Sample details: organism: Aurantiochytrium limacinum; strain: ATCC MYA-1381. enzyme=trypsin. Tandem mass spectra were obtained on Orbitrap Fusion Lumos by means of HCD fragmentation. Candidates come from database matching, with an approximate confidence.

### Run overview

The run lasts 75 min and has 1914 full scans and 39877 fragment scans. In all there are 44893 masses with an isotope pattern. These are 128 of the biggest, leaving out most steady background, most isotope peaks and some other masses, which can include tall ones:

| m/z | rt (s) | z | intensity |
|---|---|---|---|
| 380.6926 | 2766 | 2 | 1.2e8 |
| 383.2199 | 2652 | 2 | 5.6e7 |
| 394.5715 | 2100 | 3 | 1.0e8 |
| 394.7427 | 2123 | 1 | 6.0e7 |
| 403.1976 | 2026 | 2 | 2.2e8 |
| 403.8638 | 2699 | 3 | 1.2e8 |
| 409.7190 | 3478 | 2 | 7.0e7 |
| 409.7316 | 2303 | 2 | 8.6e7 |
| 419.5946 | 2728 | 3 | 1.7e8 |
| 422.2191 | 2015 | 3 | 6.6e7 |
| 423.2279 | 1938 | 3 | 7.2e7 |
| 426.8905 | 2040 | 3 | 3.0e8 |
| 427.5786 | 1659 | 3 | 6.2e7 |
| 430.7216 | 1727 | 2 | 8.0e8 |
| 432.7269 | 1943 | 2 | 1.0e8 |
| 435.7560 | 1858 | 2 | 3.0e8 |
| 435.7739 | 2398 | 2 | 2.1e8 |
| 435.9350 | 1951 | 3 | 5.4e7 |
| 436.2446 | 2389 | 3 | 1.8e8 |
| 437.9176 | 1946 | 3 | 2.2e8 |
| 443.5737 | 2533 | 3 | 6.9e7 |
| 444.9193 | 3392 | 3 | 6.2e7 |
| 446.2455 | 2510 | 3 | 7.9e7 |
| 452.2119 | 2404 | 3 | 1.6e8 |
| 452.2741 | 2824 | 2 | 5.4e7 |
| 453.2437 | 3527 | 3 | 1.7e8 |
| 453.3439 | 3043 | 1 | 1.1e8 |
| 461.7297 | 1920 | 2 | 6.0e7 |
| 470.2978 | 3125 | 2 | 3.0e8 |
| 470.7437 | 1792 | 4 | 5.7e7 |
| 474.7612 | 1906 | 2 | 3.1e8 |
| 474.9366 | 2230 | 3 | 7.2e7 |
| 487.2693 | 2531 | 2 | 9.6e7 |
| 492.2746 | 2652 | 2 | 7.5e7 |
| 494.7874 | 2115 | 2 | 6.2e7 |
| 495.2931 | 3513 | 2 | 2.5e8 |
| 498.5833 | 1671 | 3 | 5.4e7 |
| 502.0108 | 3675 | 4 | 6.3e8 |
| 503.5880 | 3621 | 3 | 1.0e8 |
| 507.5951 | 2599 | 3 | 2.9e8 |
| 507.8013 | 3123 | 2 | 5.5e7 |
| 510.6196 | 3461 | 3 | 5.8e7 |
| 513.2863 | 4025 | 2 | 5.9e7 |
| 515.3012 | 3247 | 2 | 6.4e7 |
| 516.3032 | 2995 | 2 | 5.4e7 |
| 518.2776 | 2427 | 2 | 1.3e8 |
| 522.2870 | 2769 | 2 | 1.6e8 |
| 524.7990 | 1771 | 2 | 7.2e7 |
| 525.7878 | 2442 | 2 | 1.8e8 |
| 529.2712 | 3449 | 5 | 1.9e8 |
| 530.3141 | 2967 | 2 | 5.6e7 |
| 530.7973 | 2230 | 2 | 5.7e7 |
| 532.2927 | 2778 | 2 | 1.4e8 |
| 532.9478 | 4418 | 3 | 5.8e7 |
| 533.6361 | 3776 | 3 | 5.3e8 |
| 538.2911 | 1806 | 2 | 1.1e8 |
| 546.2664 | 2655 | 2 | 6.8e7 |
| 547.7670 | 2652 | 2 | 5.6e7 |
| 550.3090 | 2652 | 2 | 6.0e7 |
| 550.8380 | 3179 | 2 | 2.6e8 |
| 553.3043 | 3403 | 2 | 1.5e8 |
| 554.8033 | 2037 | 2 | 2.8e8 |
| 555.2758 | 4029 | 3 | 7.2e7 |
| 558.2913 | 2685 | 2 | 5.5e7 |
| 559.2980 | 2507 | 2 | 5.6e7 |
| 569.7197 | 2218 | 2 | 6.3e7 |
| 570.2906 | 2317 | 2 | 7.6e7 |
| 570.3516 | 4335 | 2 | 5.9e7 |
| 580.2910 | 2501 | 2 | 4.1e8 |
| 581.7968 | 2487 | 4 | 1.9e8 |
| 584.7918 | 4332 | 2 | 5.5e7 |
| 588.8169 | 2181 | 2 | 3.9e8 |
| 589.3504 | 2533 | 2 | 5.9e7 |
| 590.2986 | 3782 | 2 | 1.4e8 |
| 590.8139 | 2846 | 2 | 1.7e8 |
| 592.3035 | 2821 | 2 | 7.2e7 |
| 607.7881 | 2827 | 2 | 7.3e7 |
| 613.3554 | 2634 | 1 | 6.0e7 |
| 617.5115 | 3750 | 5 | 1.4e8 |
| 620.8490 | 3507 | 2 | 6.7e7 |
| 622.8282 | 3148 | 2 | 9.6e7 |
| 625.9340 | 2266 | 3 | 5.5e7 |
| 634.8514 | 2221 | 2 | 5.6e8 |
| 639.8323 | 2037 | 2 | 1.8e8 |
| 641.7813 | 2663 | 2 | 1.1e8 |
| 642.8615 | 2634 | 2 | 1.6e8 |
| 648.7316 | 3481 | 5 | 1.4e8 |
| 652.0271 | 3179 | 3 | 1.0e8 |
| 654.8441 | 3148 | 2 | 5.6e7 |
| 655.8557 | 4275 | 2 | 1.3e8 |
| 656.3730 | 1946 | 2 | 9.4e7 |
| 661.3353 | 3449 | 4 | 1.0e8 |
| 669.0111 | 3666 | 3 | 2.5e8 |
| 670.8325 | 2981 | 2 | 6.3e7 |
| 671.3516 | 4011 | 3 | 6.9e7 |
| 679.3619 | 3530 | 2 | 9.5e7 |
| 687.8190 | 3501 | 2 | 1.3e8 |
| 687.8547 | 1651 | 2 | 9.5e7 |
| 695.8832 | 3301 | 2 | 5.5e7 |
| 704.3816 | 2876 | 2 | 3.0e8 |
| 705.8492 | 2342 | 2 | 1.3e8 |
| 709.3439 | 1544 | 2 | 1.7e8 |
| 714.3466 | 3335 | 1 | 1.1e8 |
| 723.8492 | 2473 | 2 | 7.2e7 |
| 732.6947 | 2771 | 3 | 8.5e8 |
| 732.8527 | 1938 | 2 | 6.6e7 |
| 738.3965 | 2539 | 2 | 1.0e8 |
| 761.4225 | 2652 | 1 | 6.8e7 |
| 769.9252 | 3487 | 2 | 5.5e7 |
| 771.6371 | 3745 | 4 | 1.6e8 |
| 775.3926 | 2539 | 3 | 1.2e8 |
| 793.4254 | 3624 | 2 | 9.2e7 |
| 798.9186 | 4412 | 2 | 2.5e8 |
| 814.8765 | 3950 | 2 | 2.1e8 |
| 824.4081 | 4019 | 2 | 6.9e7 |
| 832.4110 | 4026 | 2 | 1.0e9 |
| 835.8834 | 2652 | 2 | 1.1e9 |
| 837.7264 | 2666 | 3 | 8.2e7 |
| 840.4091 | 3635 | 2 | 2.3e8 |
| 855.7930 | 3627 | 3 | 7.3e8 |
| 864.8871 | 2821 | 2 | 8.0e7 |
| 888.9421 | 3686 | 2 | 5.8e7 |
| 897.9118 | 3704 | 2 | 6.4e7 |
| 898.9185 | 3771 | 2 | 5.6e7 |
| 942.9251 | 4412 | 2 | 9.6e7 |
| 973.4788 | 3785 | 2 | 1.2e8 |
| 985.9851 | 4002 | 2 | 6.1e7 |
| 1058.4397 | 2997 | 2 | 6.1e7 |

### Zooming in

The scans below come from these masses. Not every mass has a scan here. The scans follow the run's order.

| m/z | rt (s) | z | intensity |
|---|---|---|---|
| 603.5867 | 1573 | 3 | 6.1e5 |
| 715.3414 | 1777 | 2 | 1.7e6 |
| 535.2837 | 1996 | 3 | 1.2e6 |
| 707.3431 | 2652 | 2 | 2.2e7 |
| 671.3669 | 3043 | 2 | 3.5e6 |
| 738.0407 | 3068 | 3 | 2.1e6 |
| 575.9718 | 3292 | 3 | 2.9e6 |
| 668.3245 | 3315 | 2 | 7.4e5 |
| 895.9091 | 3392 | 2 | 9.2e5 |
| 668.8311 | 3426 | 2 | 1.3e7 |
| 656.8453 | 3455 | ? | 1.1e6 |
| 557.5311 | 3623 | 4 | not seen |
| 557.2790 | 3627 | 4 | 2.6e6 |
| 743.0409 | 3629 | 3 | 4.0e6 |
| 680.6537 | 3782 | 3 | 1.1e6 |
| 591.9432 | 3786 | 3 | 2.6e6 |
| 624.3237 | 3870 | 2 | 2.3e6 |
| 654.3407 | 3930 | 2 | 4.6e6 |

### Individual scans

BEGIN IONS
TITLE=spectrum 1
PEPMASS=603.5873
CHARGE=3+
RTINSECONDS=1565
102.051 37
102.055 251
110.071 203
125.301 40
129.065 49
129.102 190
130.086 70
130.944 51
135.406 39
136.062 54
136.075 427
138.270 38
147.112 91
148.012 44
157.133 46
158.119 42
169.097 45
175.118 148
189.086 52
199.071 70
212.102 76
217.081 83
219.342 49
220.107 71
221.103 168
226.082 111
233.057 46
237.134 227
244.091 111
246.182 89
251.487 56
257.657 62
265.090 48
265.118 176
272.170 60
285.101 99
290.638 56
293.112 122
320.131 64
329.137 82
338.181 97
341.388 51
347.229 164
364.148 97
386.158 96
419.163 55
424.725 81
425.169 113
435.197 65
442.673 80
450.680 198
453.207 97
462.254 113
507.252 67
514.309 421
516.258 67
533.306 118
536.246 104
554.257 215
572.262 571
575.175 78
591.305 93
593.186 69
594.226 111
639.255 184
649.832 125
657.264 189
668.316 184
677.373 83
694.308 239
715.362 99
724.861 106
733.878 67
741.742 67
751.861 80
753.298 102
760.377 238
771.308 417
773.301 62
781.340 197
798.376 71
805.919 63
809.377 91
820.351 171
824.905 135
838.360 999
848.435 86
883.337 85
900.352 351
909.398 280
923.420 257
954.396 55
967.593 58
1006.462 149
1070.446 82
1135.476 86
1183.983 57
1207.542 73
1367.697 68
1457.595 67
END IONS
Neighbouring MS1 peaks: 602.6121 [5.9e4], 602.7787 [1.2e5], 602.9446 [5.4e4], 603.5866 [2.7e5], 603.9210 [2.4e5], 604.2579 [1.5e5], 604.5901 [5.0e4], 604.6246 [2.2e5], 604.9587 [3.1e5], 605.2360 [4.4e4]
First choice: VHTDTCNEAGSCEDTVK, 0.99
Fragment matches:
  102.055 immonium E
  110.071 immonium H
  129.065 AG internal
  129.102 y1-H2O
  130.086 y1-NH3
  147.112 y1
  189.086 TD-CO internal
  199.071 TD-H2O internal
  217.081 TD internal
  226.082 NE-H2O internal
  233.057 CE internal
  237.134 b2
  244.091 NE internal
  246.182 y2
  320.131 b6-H2O^2
  329.137 b6^2
  338.181 b3
  347.229 y3
  386.158 b7^2
  435.197 b4-H2O
  450.680 b8^2
  453.207 b4
  462.254 y4
  536.246 b5-H2O
  554.257 b5
  639.255 b6-H2O
  657.264 b6
  694.308 y6
  753.298 b7-H2O
  771.308 b7
  781.340 y7
  820.351 y8-H2O
  838.360 y8
  900.352 b8
  909.398 y9

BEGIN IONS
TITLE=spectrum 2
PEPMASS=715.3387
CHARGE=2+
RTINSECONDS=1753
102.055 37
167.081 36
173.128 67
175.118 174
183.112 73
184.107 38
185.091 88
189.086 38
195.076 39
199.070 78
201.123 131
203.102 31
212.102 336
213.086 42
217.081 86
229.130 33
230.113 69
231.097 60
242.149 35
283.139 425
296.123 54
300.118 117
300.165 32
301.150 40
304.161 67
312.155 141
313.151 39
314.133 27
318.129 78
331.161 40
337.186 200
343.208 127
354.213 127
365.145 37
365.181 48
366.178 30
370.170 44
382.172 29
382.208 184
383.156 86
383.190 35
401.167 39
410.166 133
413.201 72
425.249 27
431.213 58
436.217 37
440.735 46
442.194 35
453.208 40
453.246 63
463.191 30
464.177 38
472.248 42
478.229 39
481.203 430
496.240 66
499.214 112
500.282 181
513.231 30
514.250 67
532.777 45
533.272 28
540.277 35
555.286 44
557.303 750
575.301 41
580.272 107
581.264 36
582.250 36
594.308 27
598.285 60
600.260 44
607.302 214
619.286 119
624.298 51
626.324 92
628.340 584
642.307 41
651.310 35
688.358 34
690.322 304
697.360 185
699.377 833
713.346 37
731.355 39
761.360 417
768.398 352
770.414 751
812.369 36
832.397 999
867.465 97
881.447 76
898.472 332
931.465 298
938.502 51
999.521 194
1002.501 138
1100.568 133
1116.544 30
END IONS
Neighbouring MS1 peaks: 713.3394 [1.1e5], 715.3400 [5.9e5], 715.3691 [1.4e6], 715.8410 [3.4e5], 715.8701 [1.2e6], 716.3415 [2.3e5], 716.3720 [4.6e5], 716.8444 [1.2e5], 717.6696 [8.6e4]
First choice: ESPNAVAAAM[Oxidation]EPAR, 0.99
Fragment matches:
  102.055 a1
  175.118 y1
  189.086 a2
  199.070 b2-H2O
  217.081 b2
  229.130 y2-NH3
  242.149 AVA internal
  283.139 PNA internal
  296.123 b3-H2O
  314.133 b3
  343.208 y3
  370.170 SPNA internal
  382.208 PNAV internal
  410.166 b4-H2O
  453.246 PNAVA internal
  472.248 y4
  481.203 b5-H2O
  499.214 b5
  555.286 y5-CH4SO
  575.301 y12-CH4SO^2
  580.272 b6-H2O
  598.285 b6
  607.302 y12^2
  619.286 y5
  626.324 y6-CH4SO
  642.307 y13-NH3^2
  651.310 b7-H2O
  690.322 y6
  697.360 y7-CH4SO
  761.360 y7
  768.398 y8-CH4SO
  832.397 y8
  867.465 y9-CH4SO
  931.465 y9
  938.502 y10-CH4SO
  1002.501 y10
  1116.544 y11

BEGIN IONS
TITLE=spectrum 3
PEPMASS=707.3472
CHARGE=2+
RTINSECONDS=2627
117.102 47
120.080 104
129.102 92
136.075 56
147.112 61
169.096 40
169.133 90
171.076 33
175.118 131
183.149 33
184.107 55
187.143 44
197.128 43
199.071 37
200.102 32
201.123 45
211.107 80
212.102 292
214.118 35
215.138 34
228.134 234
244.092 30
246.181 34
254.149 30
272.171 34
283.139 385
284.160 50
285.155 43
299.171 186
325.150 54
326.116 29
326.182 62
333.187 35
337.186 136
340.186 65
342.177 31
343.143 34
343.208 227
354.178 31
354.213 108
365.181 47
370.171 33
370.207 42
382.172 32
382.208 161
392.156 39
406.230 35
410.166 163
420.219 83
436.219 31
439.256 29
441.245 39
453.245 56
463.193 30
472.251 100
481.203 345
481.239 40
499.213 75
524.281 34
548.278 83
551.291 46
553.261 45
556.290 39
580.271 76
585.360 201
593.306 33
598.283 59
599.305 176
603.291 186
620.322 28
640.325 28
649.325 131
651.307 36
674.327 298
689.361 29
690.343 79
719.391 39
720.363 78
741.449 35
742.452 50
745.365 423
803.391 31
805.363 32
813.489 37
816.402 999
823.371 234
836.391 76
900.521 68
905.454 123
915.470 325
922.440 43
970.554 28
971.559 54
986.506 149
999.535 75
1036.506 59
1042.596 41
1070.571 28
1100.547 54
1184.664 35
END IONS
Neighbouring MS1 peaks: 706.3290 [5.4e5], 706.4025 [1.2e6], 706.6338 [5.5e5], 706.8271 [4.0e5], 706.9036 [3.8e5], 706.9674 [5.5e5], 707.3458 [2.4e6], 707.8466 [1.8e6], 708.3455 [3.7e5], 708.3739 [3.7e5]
Against scan 2, this peptide measures about 15.98 Da lighter. The peaks in common include that scan's b5, b6, y1, y3 and y4. Moved by the same mass: that scan's y5 to 603.291, y6 to 674.327, y7 to 745.365, y8 to 816.402, y9 to 915.470.
First choice: ESPNAVAAAMEPAR, 0.99
Fragment matches:
  169.096 PA internal
  175.118 y1
  184.107 PN-CO internal
  199.071 b2-H2O
  212.102 PN internal
  214.118 AAA internal
  283.139 PNA internal
  285.155 NAV internal
  326.182 y3-NH3
  343.208 y3
  370.171 SPNA internal
  382.208 PNAV internal
  410.166 b4-H2O
  453.245 PNAVA internal
  472.251 y4
  481.203 b5-H2O
  499.213 b5
  524.281 PNAVAA internal
  580.271 b6-H2O
  598.283 b6
  599.305 y12^2
  603.291 y5
  651.307 b7-H2O
  674.327 y6
  745.365 y7
  816.402 y8
  915.470 y9
  986.506 y10
  1100.547 y11

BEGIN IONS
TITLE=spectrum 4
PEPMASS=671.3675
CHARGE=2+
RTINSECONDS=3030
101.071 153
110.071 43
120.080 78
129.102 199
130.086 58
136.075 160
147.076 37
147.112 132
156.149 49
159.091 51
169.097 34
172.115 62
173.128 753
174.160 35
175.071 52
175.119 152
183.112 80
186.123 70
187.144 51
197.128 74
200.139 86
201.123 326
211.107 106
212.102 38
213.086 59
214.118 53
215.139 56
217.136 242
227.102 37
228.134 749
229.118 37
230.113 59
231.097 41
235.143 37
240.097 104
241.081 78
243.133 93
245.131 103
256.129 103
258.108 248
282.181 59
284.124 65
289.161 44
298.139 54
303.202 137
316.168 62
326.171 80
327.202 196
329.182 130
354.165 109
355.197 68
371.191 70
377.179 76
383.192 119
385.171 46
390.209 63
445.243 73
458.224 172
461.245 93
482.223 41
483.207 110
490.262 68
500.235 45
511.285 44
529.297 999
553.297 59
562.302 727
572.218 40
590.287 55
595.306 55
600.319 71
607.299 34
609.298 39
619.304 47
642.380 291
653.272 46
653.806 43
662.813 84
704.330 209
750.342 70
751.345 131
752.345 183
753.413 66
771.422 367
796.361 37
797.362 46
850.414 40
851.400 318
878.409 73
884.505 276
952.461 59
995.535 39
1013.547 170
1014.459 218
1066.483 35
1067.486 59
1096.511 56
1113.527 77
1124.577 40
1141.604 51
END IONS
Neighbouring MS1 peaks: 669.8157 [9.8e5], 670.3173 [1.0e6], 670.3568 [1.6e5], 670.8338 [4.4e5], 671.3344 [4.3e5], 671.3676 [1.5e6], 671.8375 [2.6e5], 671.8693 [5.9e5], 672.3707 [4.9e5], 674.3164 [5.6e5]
First choice: not identified

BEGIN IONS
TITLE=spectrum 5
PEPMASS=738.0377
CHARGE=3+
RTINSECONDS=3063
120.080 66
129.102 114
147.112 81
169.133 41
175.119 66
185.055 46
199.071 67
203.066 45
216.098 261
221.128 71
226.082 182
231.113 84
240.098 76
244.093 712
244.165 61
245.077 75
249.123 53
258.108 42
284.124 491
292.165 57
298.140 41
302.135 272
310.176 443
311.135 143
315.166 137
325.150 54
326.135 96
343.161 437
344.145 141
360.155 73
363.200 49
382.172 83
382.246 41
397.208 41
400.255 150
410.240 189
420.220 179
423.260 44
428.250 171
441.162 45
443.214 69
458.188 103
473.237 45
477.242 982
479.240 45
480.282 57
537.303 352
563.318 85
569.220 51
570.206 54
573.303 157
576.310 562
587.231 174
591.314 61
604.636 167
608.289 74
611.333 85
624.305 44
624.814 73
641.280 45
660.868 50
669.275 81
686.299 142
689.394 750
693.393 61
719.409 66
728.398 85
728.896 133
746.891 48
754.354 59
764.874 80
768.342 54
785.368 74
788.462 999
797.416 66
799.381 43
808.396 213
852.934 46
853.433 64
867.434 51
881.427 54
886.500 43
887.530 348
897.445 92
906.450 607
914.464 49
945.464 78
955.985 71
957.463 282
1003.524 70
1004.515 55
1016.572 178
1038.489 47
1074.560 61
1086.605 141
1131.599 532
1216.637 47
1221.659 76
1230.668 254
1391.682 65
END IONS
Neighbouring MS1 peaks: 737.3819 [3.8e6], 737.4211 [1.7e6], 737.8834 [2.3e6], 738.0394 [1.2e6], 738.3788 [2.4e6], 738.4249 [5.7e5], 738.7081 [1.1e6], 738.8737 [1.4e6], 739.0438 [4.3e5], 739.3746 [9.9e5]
First choice: DSVVPLSHGFEVHSLSGSSE[Methyl]K, 0.35
Fragment matches:
  120.080 immonium F
  129.102 y1-H2O
  147.112 y1
  185.055 b2-H2O
  203.066 b2
  284.124 b3-H2O
  302.135 b3
  473.237 y9^2
  608.289 y6
  897.445 y17-H2O^2
  906.450 y17^2
  945.464 y9
  955.985 y18^2

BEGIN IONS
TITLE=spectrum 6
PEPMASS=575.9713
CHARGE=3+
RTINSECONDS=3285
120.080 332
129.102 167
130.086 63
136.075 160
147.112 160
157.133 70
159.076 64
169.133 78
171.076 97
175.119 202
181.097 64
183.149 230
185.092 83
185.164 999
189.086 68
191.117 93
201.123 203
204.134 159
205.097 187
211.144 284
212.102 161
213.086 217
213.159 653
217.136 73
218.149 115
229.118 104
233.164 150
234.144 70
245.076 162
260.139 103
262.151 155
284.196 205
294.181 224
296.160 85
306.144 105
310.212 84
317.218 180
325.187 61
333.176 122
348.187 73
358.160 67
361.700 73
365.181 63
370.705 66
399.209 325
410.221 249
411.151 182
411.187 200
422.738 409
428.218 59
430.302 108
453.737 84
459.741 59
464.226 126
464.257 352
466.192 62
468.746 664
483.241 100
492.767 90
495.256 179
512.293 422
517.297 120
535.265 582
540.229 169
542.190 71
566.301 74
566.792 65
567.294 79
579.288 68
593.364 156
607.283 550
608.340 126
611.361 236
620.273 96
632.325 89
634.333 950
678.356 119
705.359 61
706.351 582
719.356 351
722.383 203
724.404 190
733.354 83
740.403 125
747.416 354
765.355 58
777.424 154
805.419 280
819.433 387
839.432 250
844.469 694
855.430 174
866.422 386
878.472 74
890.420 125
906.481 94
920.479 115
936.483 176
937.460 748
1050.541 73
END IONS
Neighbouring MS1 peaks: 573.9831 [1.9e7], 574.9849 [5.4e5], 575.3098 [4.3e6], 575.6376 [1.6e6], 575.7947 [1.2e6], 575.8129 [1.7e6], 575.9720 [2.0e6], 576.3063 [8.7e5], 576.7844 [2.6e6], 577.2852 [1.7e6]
First choice: RGYTEVVTPNIYNAK selected as M+1, 0.99
Fragment matches:
  129.102 y1-H2O
  130.086 y1-NH3
  136.075 immonium Y
  147.112 y1
  201.123 y2-NH3
  218.149 y2
  296.160 y5-NH3^2
  410.221 y7^2
  453.737 b8^2
  495.256 y4
  579.288 a5
  607.283 b5
  608.340 y5
  678.356 a6
  705.359 y6-NH3
  706.351 b6
  722.383 y6
  777.424 a7
  805.419 b7
  819.433 y7
  920.479 y8

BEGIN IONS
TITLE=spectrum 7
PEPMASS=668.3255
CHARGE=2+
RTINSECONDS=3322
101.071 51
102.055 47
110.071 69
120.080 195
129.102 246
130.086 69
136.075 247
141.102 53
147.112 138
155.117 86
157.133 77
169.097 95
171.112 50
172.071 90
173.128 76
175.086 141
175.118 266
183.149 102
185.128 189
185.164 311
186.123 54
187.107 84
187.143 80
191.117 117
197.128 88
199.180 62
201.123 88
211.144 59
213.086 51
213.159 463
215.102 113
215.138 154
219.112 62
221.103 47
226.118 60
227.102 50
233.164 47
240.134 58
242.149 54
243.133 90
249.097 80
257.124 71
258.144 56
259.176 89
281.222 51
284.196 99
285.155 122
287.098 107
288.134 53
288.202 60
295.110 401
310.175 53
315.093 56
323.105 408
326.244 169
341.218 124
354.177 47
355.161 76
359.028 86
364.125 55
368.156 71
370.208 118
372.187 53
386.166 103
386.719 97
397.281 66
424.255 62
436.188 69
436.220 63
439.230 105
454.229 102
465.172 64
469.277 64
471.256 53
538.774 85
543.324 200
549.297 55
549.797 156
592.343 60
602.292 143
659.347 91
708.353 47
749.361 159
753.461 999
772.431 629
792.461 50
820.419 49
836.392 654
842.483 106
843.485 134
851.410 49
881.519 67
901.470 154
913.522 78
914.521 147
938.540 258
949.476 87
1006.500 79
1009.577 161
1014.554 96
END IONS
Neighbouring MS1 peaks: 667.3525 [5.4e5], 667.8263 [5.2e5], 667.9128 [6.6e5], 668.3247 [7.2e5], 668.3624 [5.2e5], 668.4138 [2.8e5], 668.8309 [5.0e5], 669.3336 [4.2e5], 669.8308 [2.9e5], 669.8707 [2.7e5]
First choice: VDNGLSFYTYR selected as M+1, 0.99
Fragment matches:
  120.080 immonium F
  136.075 immonium Y
  175.118 y1
  187.107 a2
  215.102 b2
  368.156 b4-H2O
  386.166 b4
  439.230 y3
  602.292 y4
  749.361 y5
  836.392 y6
  949.476 y7
  1006.500 y8

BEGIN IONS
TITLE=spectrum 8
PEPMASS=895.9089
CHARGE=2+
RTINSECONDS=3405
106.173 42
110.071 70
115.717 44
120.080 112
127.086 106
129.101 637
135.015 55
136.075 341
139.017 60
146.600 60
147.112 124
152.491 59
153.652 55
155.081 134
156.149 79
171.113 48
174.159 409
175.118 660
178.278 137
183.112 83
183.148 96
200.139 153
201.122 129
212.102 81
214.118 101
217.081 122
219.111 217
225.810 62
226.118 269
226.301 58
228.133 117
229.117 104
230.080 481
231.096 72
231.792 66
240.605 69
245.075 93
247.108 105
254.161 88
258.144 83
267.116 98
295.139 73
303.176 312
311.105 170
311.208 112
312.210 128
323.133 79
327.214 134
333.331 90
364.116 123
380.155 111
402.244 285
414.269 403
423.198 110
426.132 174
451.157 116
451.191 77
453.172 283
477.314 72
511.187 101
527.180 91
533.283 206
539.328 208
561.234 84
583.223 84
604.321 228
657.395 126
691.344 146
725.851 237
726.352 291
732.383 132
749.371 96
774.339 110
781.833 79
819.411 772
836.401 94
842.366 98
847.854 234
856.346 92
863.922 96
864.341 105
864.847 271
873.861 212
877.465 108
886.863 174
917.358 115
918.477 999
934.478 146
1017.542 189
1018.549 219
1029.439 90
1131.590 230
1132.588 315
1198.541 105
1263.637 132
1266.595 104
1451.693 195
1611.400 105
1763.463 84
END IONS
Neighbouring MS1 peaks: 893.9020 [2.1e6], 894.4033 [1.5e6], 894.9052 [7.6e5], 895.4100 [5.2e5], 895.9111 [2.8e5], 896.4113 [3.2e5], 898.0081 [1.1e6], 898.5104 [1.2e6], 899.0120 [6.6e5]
First choice: YM[Oxidation]DTMNVVSQAMVQR selected as M+2, 0.98
Fragment matches:
  136.075 immonium Y
  175.118 y1
  247.108 b2-CH4SO
  303.176 y2
  311.105 b2
  364.116 M[Oxidation]DT internal
  402.244 y3
  426.132 b3
  527.180 b4
  533.283 y4
  604.321 y5
  732.383 y6
  819.411 y7
  918.477 y8
  1017.542 y9
  1018.549 y9 13C
  1131.590 y10
  1132.588 y10 13C

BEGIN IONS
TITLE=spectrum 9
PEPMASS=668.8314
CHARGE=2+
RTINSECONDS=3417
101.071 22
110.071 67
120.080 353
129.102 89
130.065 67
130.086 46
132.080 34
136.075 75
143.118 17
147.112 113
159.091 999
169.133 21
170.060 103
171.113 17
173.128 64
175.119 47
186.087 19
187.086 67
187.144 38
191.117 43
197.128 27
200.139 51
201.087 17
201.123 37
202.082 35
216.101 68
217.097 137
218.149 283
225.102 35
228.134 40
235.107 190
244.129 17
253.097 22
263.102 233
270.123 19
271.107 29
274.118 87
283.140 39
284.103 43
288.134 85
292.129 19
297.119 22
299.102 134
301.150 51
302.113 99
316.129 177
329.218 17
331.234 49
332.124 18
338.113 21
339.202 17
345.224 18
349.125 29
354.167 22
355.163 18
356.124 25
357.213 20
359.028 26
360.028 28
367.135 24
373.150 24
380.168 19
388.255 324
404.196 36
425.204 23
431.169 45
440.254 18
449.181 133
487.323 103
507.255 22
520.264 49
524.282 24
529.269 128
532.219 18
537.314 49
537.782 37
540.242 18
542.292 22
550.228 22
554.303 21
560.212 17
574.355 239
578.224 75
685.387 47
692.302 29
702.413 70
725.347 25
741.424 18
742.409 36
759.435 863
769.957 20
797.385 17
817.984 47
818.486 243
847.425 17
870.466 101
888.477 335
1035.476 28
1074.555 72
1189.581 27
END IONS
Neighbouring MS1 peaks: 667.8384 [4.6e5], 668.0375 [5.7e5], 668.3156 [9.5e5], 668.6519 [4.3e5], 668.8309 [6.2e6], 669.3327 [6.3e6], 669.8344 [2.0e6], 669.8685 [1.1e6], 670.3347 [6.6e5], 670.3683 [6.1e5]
First choice: FDWEGQSVGIAK, 0.99
Fragment matches:
  101.071 immonium Q
  120.080 immonium F
  129.102 y1-H2O
  130.086 y1-NH3
  143.118 GI-CO internal
  147.112 y1
  159.091 immonium W
  171.113 GI internal
  186.087 GQ internal
  200.139 y2-H2O
  201.123 y2-NH3
  218.149 y2
  235.107 a2
  244.129 SVG internal
  263.102 b2
  274.118 DW-CO internal
  288.134 WE-CO internal
  302.113 DW internal
  316.129 WE internal
  331.234 y3
  357.213 SVGI internal
  373.150 WEG internal
  388.255 y4
  431.169 b3-H2O
  449.181 b3
  487.323 y5
  529.269 y10-NH3^2
  537.782 y10^2
  550.228 a4
  560.212 b4-H2O
  574.355 y6
  578.224 b4
  685.387 y7-NH3
  702.413 y7
  741.424 y8-H2O
  742.409 y8-NH3
  759.435 y8
  870.466 y9-H2O
  888.477 y9
  1074.555 y10
  1189.581 y11

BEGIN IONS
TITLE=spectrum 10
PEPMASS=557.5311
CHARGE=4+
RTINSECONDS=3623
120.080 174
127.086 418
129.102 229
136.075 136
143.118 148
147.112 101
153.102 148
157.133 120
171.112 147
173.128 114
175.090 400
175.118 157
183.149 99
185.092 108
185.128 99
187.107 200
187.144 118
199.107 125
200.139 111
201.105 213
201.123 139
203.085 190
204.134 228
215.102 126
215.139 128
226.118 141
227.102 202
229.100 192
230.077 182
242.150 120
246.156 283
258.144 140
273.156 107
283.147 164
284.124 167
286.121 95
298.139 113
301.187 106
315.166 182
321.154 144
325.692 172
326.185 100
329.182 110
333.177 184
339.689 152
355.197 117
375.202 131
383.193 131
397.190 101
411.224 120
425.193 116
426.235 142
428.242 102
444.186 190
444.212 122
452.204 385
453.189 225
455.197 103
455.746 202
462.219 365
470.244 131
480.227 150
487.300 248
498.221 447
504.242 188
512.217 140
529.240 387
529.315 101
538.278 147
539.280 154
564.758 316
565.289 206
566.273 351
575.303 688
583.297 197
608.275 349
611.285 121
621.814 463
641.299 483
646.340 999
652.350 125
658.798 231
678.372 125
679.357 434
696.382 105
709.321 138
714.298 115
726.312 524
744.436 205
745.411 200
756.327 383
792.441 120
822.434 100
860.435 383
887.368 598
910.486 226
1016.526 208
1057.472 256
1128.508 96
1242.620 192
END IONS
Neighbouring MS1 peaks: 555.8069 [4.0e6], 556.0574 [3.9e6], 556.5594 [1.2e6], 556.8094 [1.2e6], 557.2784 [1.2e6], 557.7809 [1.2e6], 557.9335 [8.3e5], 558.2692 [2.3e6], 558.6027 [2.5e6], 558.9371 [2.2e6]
First choice: QFGHIILTTSAGIMDHEEAR selected as M+1, 0.99
Fragment matches:
  120.080 immonium F
  175.118 y1
  242.150 AGI internal
  246.156 y2
  283.147 b5-H2O^2
  321.154 y5^2
  329.182 SAGI internal
  339.689 b6-H2O^2
  375.202 y3
  444.186 y7^2
  452.204 b4-H2O
  453.189 b4-NH3
  504.242 y4
  529.240 y9^2
  564.758 y10^2
  565.289 b5-H2O
  566.273 b5-NH3
  583.297 b5
  608.275 y11^2
  641.299 y5
  658.798 y12^2
  678.372 b6-H2O
  679.357 b6-NH3
  696.382 b6
  709.321 y13^2
  756.327 y6
  792.441 b7-NH3
  887.368 y7
  1057.472 y9
  1128.508 y10

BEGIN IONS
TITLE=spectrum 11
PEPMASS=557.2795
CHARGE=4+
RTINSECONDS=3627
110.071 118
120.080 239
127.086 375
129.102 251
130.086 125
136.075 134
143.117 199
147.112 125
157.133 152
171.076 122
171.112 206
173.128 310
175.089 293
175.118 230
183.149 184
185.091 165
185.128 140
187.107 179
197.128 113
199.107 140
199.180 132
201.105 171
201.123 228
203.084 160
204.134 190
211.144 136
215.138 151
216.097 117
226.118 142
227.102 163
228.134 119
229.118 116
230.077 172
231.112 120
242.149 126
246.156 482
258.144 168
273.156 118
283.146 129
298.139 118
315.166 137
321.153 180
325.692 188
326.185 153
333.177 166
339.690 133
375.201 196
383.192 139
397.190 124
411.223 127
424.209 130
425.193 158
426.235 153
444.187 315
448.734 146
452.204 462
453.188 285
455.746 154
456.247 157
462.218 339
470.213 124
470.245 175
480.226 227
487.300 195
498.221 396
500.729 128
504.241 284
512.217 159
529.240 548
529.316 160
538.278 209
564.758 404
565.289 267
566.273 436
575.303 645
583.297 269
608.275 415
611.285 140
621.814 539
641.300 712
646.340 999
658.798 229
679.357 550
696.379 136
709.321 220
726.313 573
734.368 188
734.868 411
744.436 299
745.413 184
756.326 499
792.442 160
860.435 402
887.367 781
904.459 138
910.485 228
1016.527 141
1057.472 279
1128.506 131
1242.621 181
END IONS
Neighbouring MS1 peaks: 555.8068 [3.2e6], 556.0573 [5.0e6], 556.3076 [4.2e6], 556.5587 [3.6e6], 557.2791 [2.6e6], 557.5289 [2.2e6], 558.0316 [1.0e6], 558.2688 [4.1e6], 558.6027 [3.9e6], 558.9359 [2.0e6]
First choice: QFGHIILTTSAGIMDHEEAR, 0.99
Fragment matches:
  110.071 immonium H
  120.080 immonium F
  175.118 y1
  216.097 SAG internal
  242.149 AGI internal
  246.156 y2
  283.146 b5-H2O^2
  321.153 y5^2
  339.690 b6-H2O^2
  375.201 y3
  444.187 y7^2
  452.204 b4-H2O
  453.188 b4-NH3
  470.213 b4
  500.729 y8^2
  504.241 y4
  529.240 y9^2
  564.758 y10^2
  565.289 b5-H2O
  566.273 b5-NH3
  583.297 b5
  608.275 y11^2
  641.300 y5
  658.798 y12^2
  679.357 b6-NH3
  696.379 b6
  709.321 y13^2
  756.326 y6
  792.442 b7-NH3
  887.367 y7
  1057.472 y9
  1128.506 y10

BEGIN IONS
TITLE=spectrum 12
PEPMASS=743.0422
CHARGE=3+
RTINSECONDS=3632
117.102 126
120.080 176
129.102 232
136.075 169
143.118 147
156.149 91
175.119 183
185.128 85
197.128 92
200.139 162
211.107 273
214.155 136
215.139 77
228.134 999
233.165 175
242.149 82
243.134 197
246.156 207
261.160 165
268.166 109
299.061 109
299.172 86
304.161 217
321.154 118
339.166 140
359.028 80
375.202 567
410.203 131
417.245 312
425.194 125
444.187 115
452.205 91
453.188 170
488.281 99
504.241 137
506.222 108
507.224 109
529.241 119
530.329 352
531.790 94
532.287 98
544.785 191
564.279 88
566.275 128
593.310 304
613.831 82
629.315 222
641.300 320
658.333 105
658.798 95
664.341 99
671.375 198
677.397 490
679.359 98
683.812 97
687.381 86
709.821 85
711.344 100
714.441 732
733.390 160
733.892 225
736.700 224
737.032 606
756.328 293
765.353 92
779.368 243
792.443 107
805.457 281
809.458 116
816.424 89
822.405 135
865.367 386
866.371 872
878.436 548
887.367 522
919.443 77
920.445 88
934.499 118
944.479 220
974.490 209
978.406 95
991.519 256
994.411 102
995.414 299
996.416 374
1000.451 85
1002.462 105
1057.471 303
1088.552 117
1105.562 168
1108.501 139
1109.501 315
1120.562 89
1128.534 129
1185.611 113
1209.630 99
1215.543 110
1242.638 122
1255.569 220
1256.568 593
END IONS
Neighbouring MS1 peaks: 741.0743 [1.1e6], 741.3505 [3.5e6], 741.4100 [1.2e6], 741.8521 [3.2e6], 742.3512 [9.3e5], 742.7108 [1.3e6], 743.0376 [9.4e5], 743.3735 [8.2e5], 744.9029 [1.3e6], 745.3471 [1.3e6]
First choice: QFGHIILTTSAGIMDHEEAR selected as M+1, 0.99
Fragment matches:
  120.080 immonium F
  175.119 y1
  242.149 AGI internal
  246.156 y2
  321.154 y5^2
  375.202 y3
  444.187 y7^2
  452.205 b4-H2O
  453.188 b4-NH3
  504.241 y4
  529.241 y9^2
  566.275 b5-NH3
  613.831 b12^2
  641.300 y5
  658.798 y12^2
  679.359 b6-NH3
  736.700 prec-H2O^3
  737.032 prec-NH3^3
  756.328 y6
  792.443 b7-NH3
  822.405 y15^2
  887.367 y7
  1000.451 y8
  1057.471 y9
  1209.630 b12-NH3
  1215.543 y11

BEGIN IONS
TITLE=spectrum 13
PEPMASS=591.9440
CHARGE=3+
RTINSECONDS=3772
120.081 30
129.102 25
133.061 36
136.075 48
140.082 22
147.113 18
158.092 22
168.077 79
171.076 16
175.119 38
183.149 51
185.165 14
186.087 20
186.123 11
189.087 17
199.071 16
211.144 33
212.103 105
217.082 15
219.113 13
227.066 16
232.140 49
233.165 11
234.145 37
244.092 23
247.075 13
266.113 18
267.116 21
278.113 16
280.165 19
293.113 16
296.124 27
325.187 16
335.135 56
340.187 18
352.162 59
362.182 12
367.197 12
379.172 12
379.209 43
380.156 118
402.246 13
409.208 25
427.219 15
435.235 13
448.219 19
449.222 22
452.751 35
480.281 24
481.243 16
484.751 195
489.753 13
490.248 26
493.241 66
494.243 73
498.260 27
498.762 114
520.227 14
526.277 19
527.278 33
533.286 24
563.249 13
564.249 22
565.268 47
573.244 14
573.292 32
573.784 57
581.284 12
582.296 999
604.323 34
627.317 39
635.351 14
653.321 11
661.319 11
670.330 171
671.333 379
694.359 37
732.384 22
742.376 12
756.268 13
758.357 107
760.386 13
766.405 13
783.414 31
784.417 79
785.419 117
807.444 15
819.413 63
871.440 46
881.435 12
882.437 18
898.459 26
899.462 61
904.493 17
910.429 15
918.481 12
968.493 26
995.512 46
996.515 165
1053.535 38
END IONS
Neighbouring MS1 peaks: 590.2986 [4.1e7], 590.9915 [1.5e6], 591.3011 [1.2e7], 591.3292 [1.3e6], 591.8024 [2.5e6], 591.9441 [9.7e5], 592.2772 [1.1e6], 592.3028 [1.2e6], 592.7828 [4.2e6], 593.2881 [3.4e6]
First choice: YMDTMNVVSQAMVQR selected as M+1, 0.90
Fragment matches:
  136.075 immonium Y
  158.092 y1-NH3
  175.119 y1
  267.116 a2
  402.246 y3
  533.286 y4
  604.323 y5
  732.384 y6
  756.268 b6
  819.413 y7
  918.481 y8

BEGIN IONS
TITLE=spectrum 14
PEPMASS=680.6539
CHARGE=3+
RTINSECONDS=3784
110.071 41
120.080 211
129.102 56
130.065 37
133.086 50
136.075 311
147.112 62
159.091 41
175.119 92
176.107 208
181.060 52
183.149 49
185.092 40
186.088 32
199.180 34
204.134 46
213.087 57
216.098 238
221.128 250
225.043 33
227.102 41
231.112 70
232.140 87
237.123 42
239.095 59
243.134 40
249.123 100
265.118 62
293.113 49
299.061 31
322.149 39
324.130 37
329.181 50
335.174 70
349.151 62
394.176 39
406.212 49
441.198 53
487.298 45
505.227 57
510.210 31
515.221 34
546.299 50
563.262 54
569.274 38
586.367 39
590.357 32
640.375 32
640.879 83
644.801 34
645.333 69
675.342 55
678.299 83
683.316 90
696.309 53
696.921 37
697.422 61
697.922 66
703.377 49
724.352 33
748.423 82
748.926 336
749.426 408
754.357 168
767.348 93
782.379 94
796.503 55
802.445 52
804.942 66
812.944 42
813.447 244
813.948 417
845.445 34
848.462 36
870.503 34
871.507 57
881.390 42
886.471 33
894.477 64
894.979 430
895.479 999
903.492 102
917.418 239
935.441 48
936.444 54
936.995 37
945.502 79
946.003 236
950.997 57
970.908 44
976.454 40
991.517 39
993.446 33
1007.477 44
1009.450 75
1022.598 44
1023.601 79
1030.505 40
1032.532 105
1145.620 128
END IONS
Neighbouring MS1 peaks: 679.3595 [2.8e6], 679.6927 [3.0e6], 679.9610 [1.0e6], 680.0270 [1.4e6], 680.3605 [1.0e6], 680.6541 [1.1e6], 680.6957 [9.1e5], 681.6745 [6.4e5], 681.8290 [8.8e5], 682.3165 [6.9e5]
First choice: ADHWSVANQLYANYAMGK selected as M+1, 0.99
Fragment matches:
  110.071 immonium H
  129.102 y1-H2O
  136.075 immonium Y
  147.112 y1
  159.091 immonium W
  204.134 y2
  324.130 b3
  335.174 y3
  406.212 y4
  441.198 b8^2
  505.227 b9^2
  510.210 b4
  569.274 y5
  678.299 b6-H2O
  683.316 y6
  696.309 b6
  754.357 y7
  767.348 b7
  881.390 b8
  917.418 y8
  1009.450 b9
  1030.505 y9

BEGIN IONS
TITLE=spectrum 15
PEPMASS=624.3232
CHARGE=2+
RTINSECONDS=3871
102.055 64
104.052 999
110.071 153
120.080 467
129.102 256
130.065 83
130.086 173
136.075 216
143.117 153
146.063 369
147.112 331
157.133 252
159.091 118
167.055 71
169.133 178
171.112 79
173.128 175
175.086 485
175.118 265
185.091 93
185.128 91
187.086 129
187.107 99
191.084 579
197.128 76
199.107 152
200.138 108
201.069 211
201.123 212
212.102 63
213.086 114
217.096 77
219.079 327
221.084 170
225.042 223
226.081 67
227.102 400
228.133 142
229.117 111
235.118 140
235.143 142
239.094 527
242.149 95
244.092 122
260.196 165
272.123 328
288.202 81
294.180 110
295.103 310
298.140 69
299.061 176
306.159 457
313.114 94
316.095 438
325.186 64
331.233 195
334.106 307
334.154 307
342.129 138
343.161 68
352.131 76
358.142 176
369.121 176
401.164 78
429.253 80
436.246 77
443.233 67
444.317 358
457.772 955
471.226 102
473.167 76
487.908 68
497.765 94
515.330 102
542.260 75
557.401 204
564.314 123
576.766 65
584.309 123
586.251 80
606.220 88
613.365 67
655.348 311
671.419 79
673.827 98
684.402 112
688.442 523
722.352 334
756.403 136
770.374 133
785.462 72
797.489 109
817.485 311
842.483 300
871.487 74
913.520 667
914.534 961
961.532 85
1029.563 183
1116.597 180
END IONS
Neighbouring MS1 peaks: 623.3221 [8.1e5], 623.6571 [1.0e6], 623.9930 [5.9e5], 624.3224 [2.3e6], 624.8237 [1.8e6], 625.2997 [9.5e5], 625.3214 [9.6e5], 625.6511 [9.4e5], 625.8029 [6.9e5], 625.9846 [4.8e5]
First choice: no confident match

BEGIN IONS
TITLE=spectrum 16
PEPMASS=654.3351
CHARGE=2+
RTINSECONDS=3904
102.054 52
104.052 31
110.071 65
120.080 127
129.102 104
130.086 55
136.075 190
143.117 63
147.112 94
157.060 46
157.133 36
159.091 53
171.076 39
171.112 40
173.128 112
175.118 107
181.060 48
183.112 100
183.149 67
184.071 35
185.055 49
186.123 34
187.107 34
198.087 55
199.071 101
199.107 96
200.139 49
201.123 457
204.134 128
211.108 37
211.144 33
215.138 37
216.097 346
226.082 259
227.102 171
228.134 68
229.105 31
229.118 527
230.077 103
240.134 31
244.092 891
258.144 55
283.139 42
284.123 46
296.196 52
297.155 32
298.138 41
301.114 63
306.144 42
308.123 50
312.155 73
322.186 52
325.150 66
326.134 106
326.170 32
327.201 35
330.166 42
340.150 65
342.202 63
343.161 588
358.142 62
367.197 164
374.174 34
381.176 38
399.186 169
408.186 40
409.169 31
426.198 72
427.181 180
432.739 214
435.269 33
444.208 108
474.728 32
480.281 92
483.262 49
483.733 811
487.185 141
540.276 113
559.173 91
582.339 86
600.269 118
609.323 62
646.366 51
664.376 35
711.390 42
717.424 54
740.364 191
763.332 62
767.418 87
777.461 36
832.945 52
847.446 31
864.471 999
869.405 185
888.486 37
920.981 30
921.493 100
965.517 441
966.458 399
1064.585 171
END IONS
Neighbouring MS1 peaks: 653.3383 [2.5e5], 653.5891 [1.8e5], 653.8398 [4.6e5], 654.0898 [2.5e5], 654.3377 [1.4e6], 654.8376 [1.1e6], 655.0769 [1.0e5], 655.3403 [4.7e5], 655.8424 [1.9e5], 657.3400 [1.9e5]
First choice: NEVTPGQFLFR, 0.90
Fragment matches:
  102.054 immonium E
  120.080 immonium F
  171.112 TP-CO internal
  173.128 VT-CO internal
  175.118 y1
  183.112 VT-H2O internal
  199.107 TP internal
  201.123 VT internal
  211.108 EV-H2O internal
  216.097 a2
  226.082 b2-H2O
  229.118 EV internal
  244.092 b2
  283.139 PGQ internal
  312.155 EVT-H2O internal
  322.186 y2
  325.150 b3-H2O
  326.134 b3-NH3
  330.166 EVT internal
  343.161 b3
  426.198 b4-H2O
  427.181 b4-NH3
  432.739 y7^2
  435.269 y3
  444.208 b4
  483.262 y8^2
  582.339 y4
  767.418 y6
  847.446 y7-NH3
  864.471 y7
  965.517 y8
  1064.585 y9

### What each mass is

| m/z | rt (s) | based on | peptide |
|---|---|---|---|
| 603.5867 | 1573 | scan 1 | VHTDTCNEAGSCEDTVK |
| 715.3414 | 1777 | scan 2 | ESPNAVAAAM[Oxidation]EPAR |
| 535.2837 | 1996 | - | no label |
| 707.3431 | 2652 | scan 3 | ESPNAVAAAMEPAR |
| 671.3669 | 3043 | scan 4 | no label |
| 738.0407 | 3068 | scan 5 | DSVVPLSHGFEVHSLSGSSE[Methyl]K (only a guess) |
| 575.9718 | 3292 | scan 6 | RGYTEVVTPNIYNAK selected as M+1 |
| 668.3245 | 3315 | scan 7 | VDNGLSFYTYR selected as M+1 |
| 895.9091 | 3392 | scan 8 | YM[Oxidation]DTMNVVSQAMVQR selected as M+2 |
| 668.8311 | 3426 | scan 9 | FDWEGQSVGIAK |
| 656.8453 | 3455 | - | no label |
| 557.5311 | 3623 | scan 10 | QFGHIILTTSAGIMDHEEAR selected as M+1 |
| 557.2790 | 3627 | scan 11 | QFGHIILTTSAGIMDHEEAR |
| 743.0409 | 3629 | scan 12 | QFGHIILTTSAGIMDHEEAR selected as M+1 |
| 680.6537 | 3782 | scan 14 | ADHWSVANQLYANYAMGK selected as M+1 |
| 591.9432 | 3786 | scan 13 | YMDTMNVVSQAMVQR selected as M+1 |
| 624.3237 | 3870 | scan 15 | no label |
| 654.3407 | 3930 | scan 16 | NEVTPGQFLFR |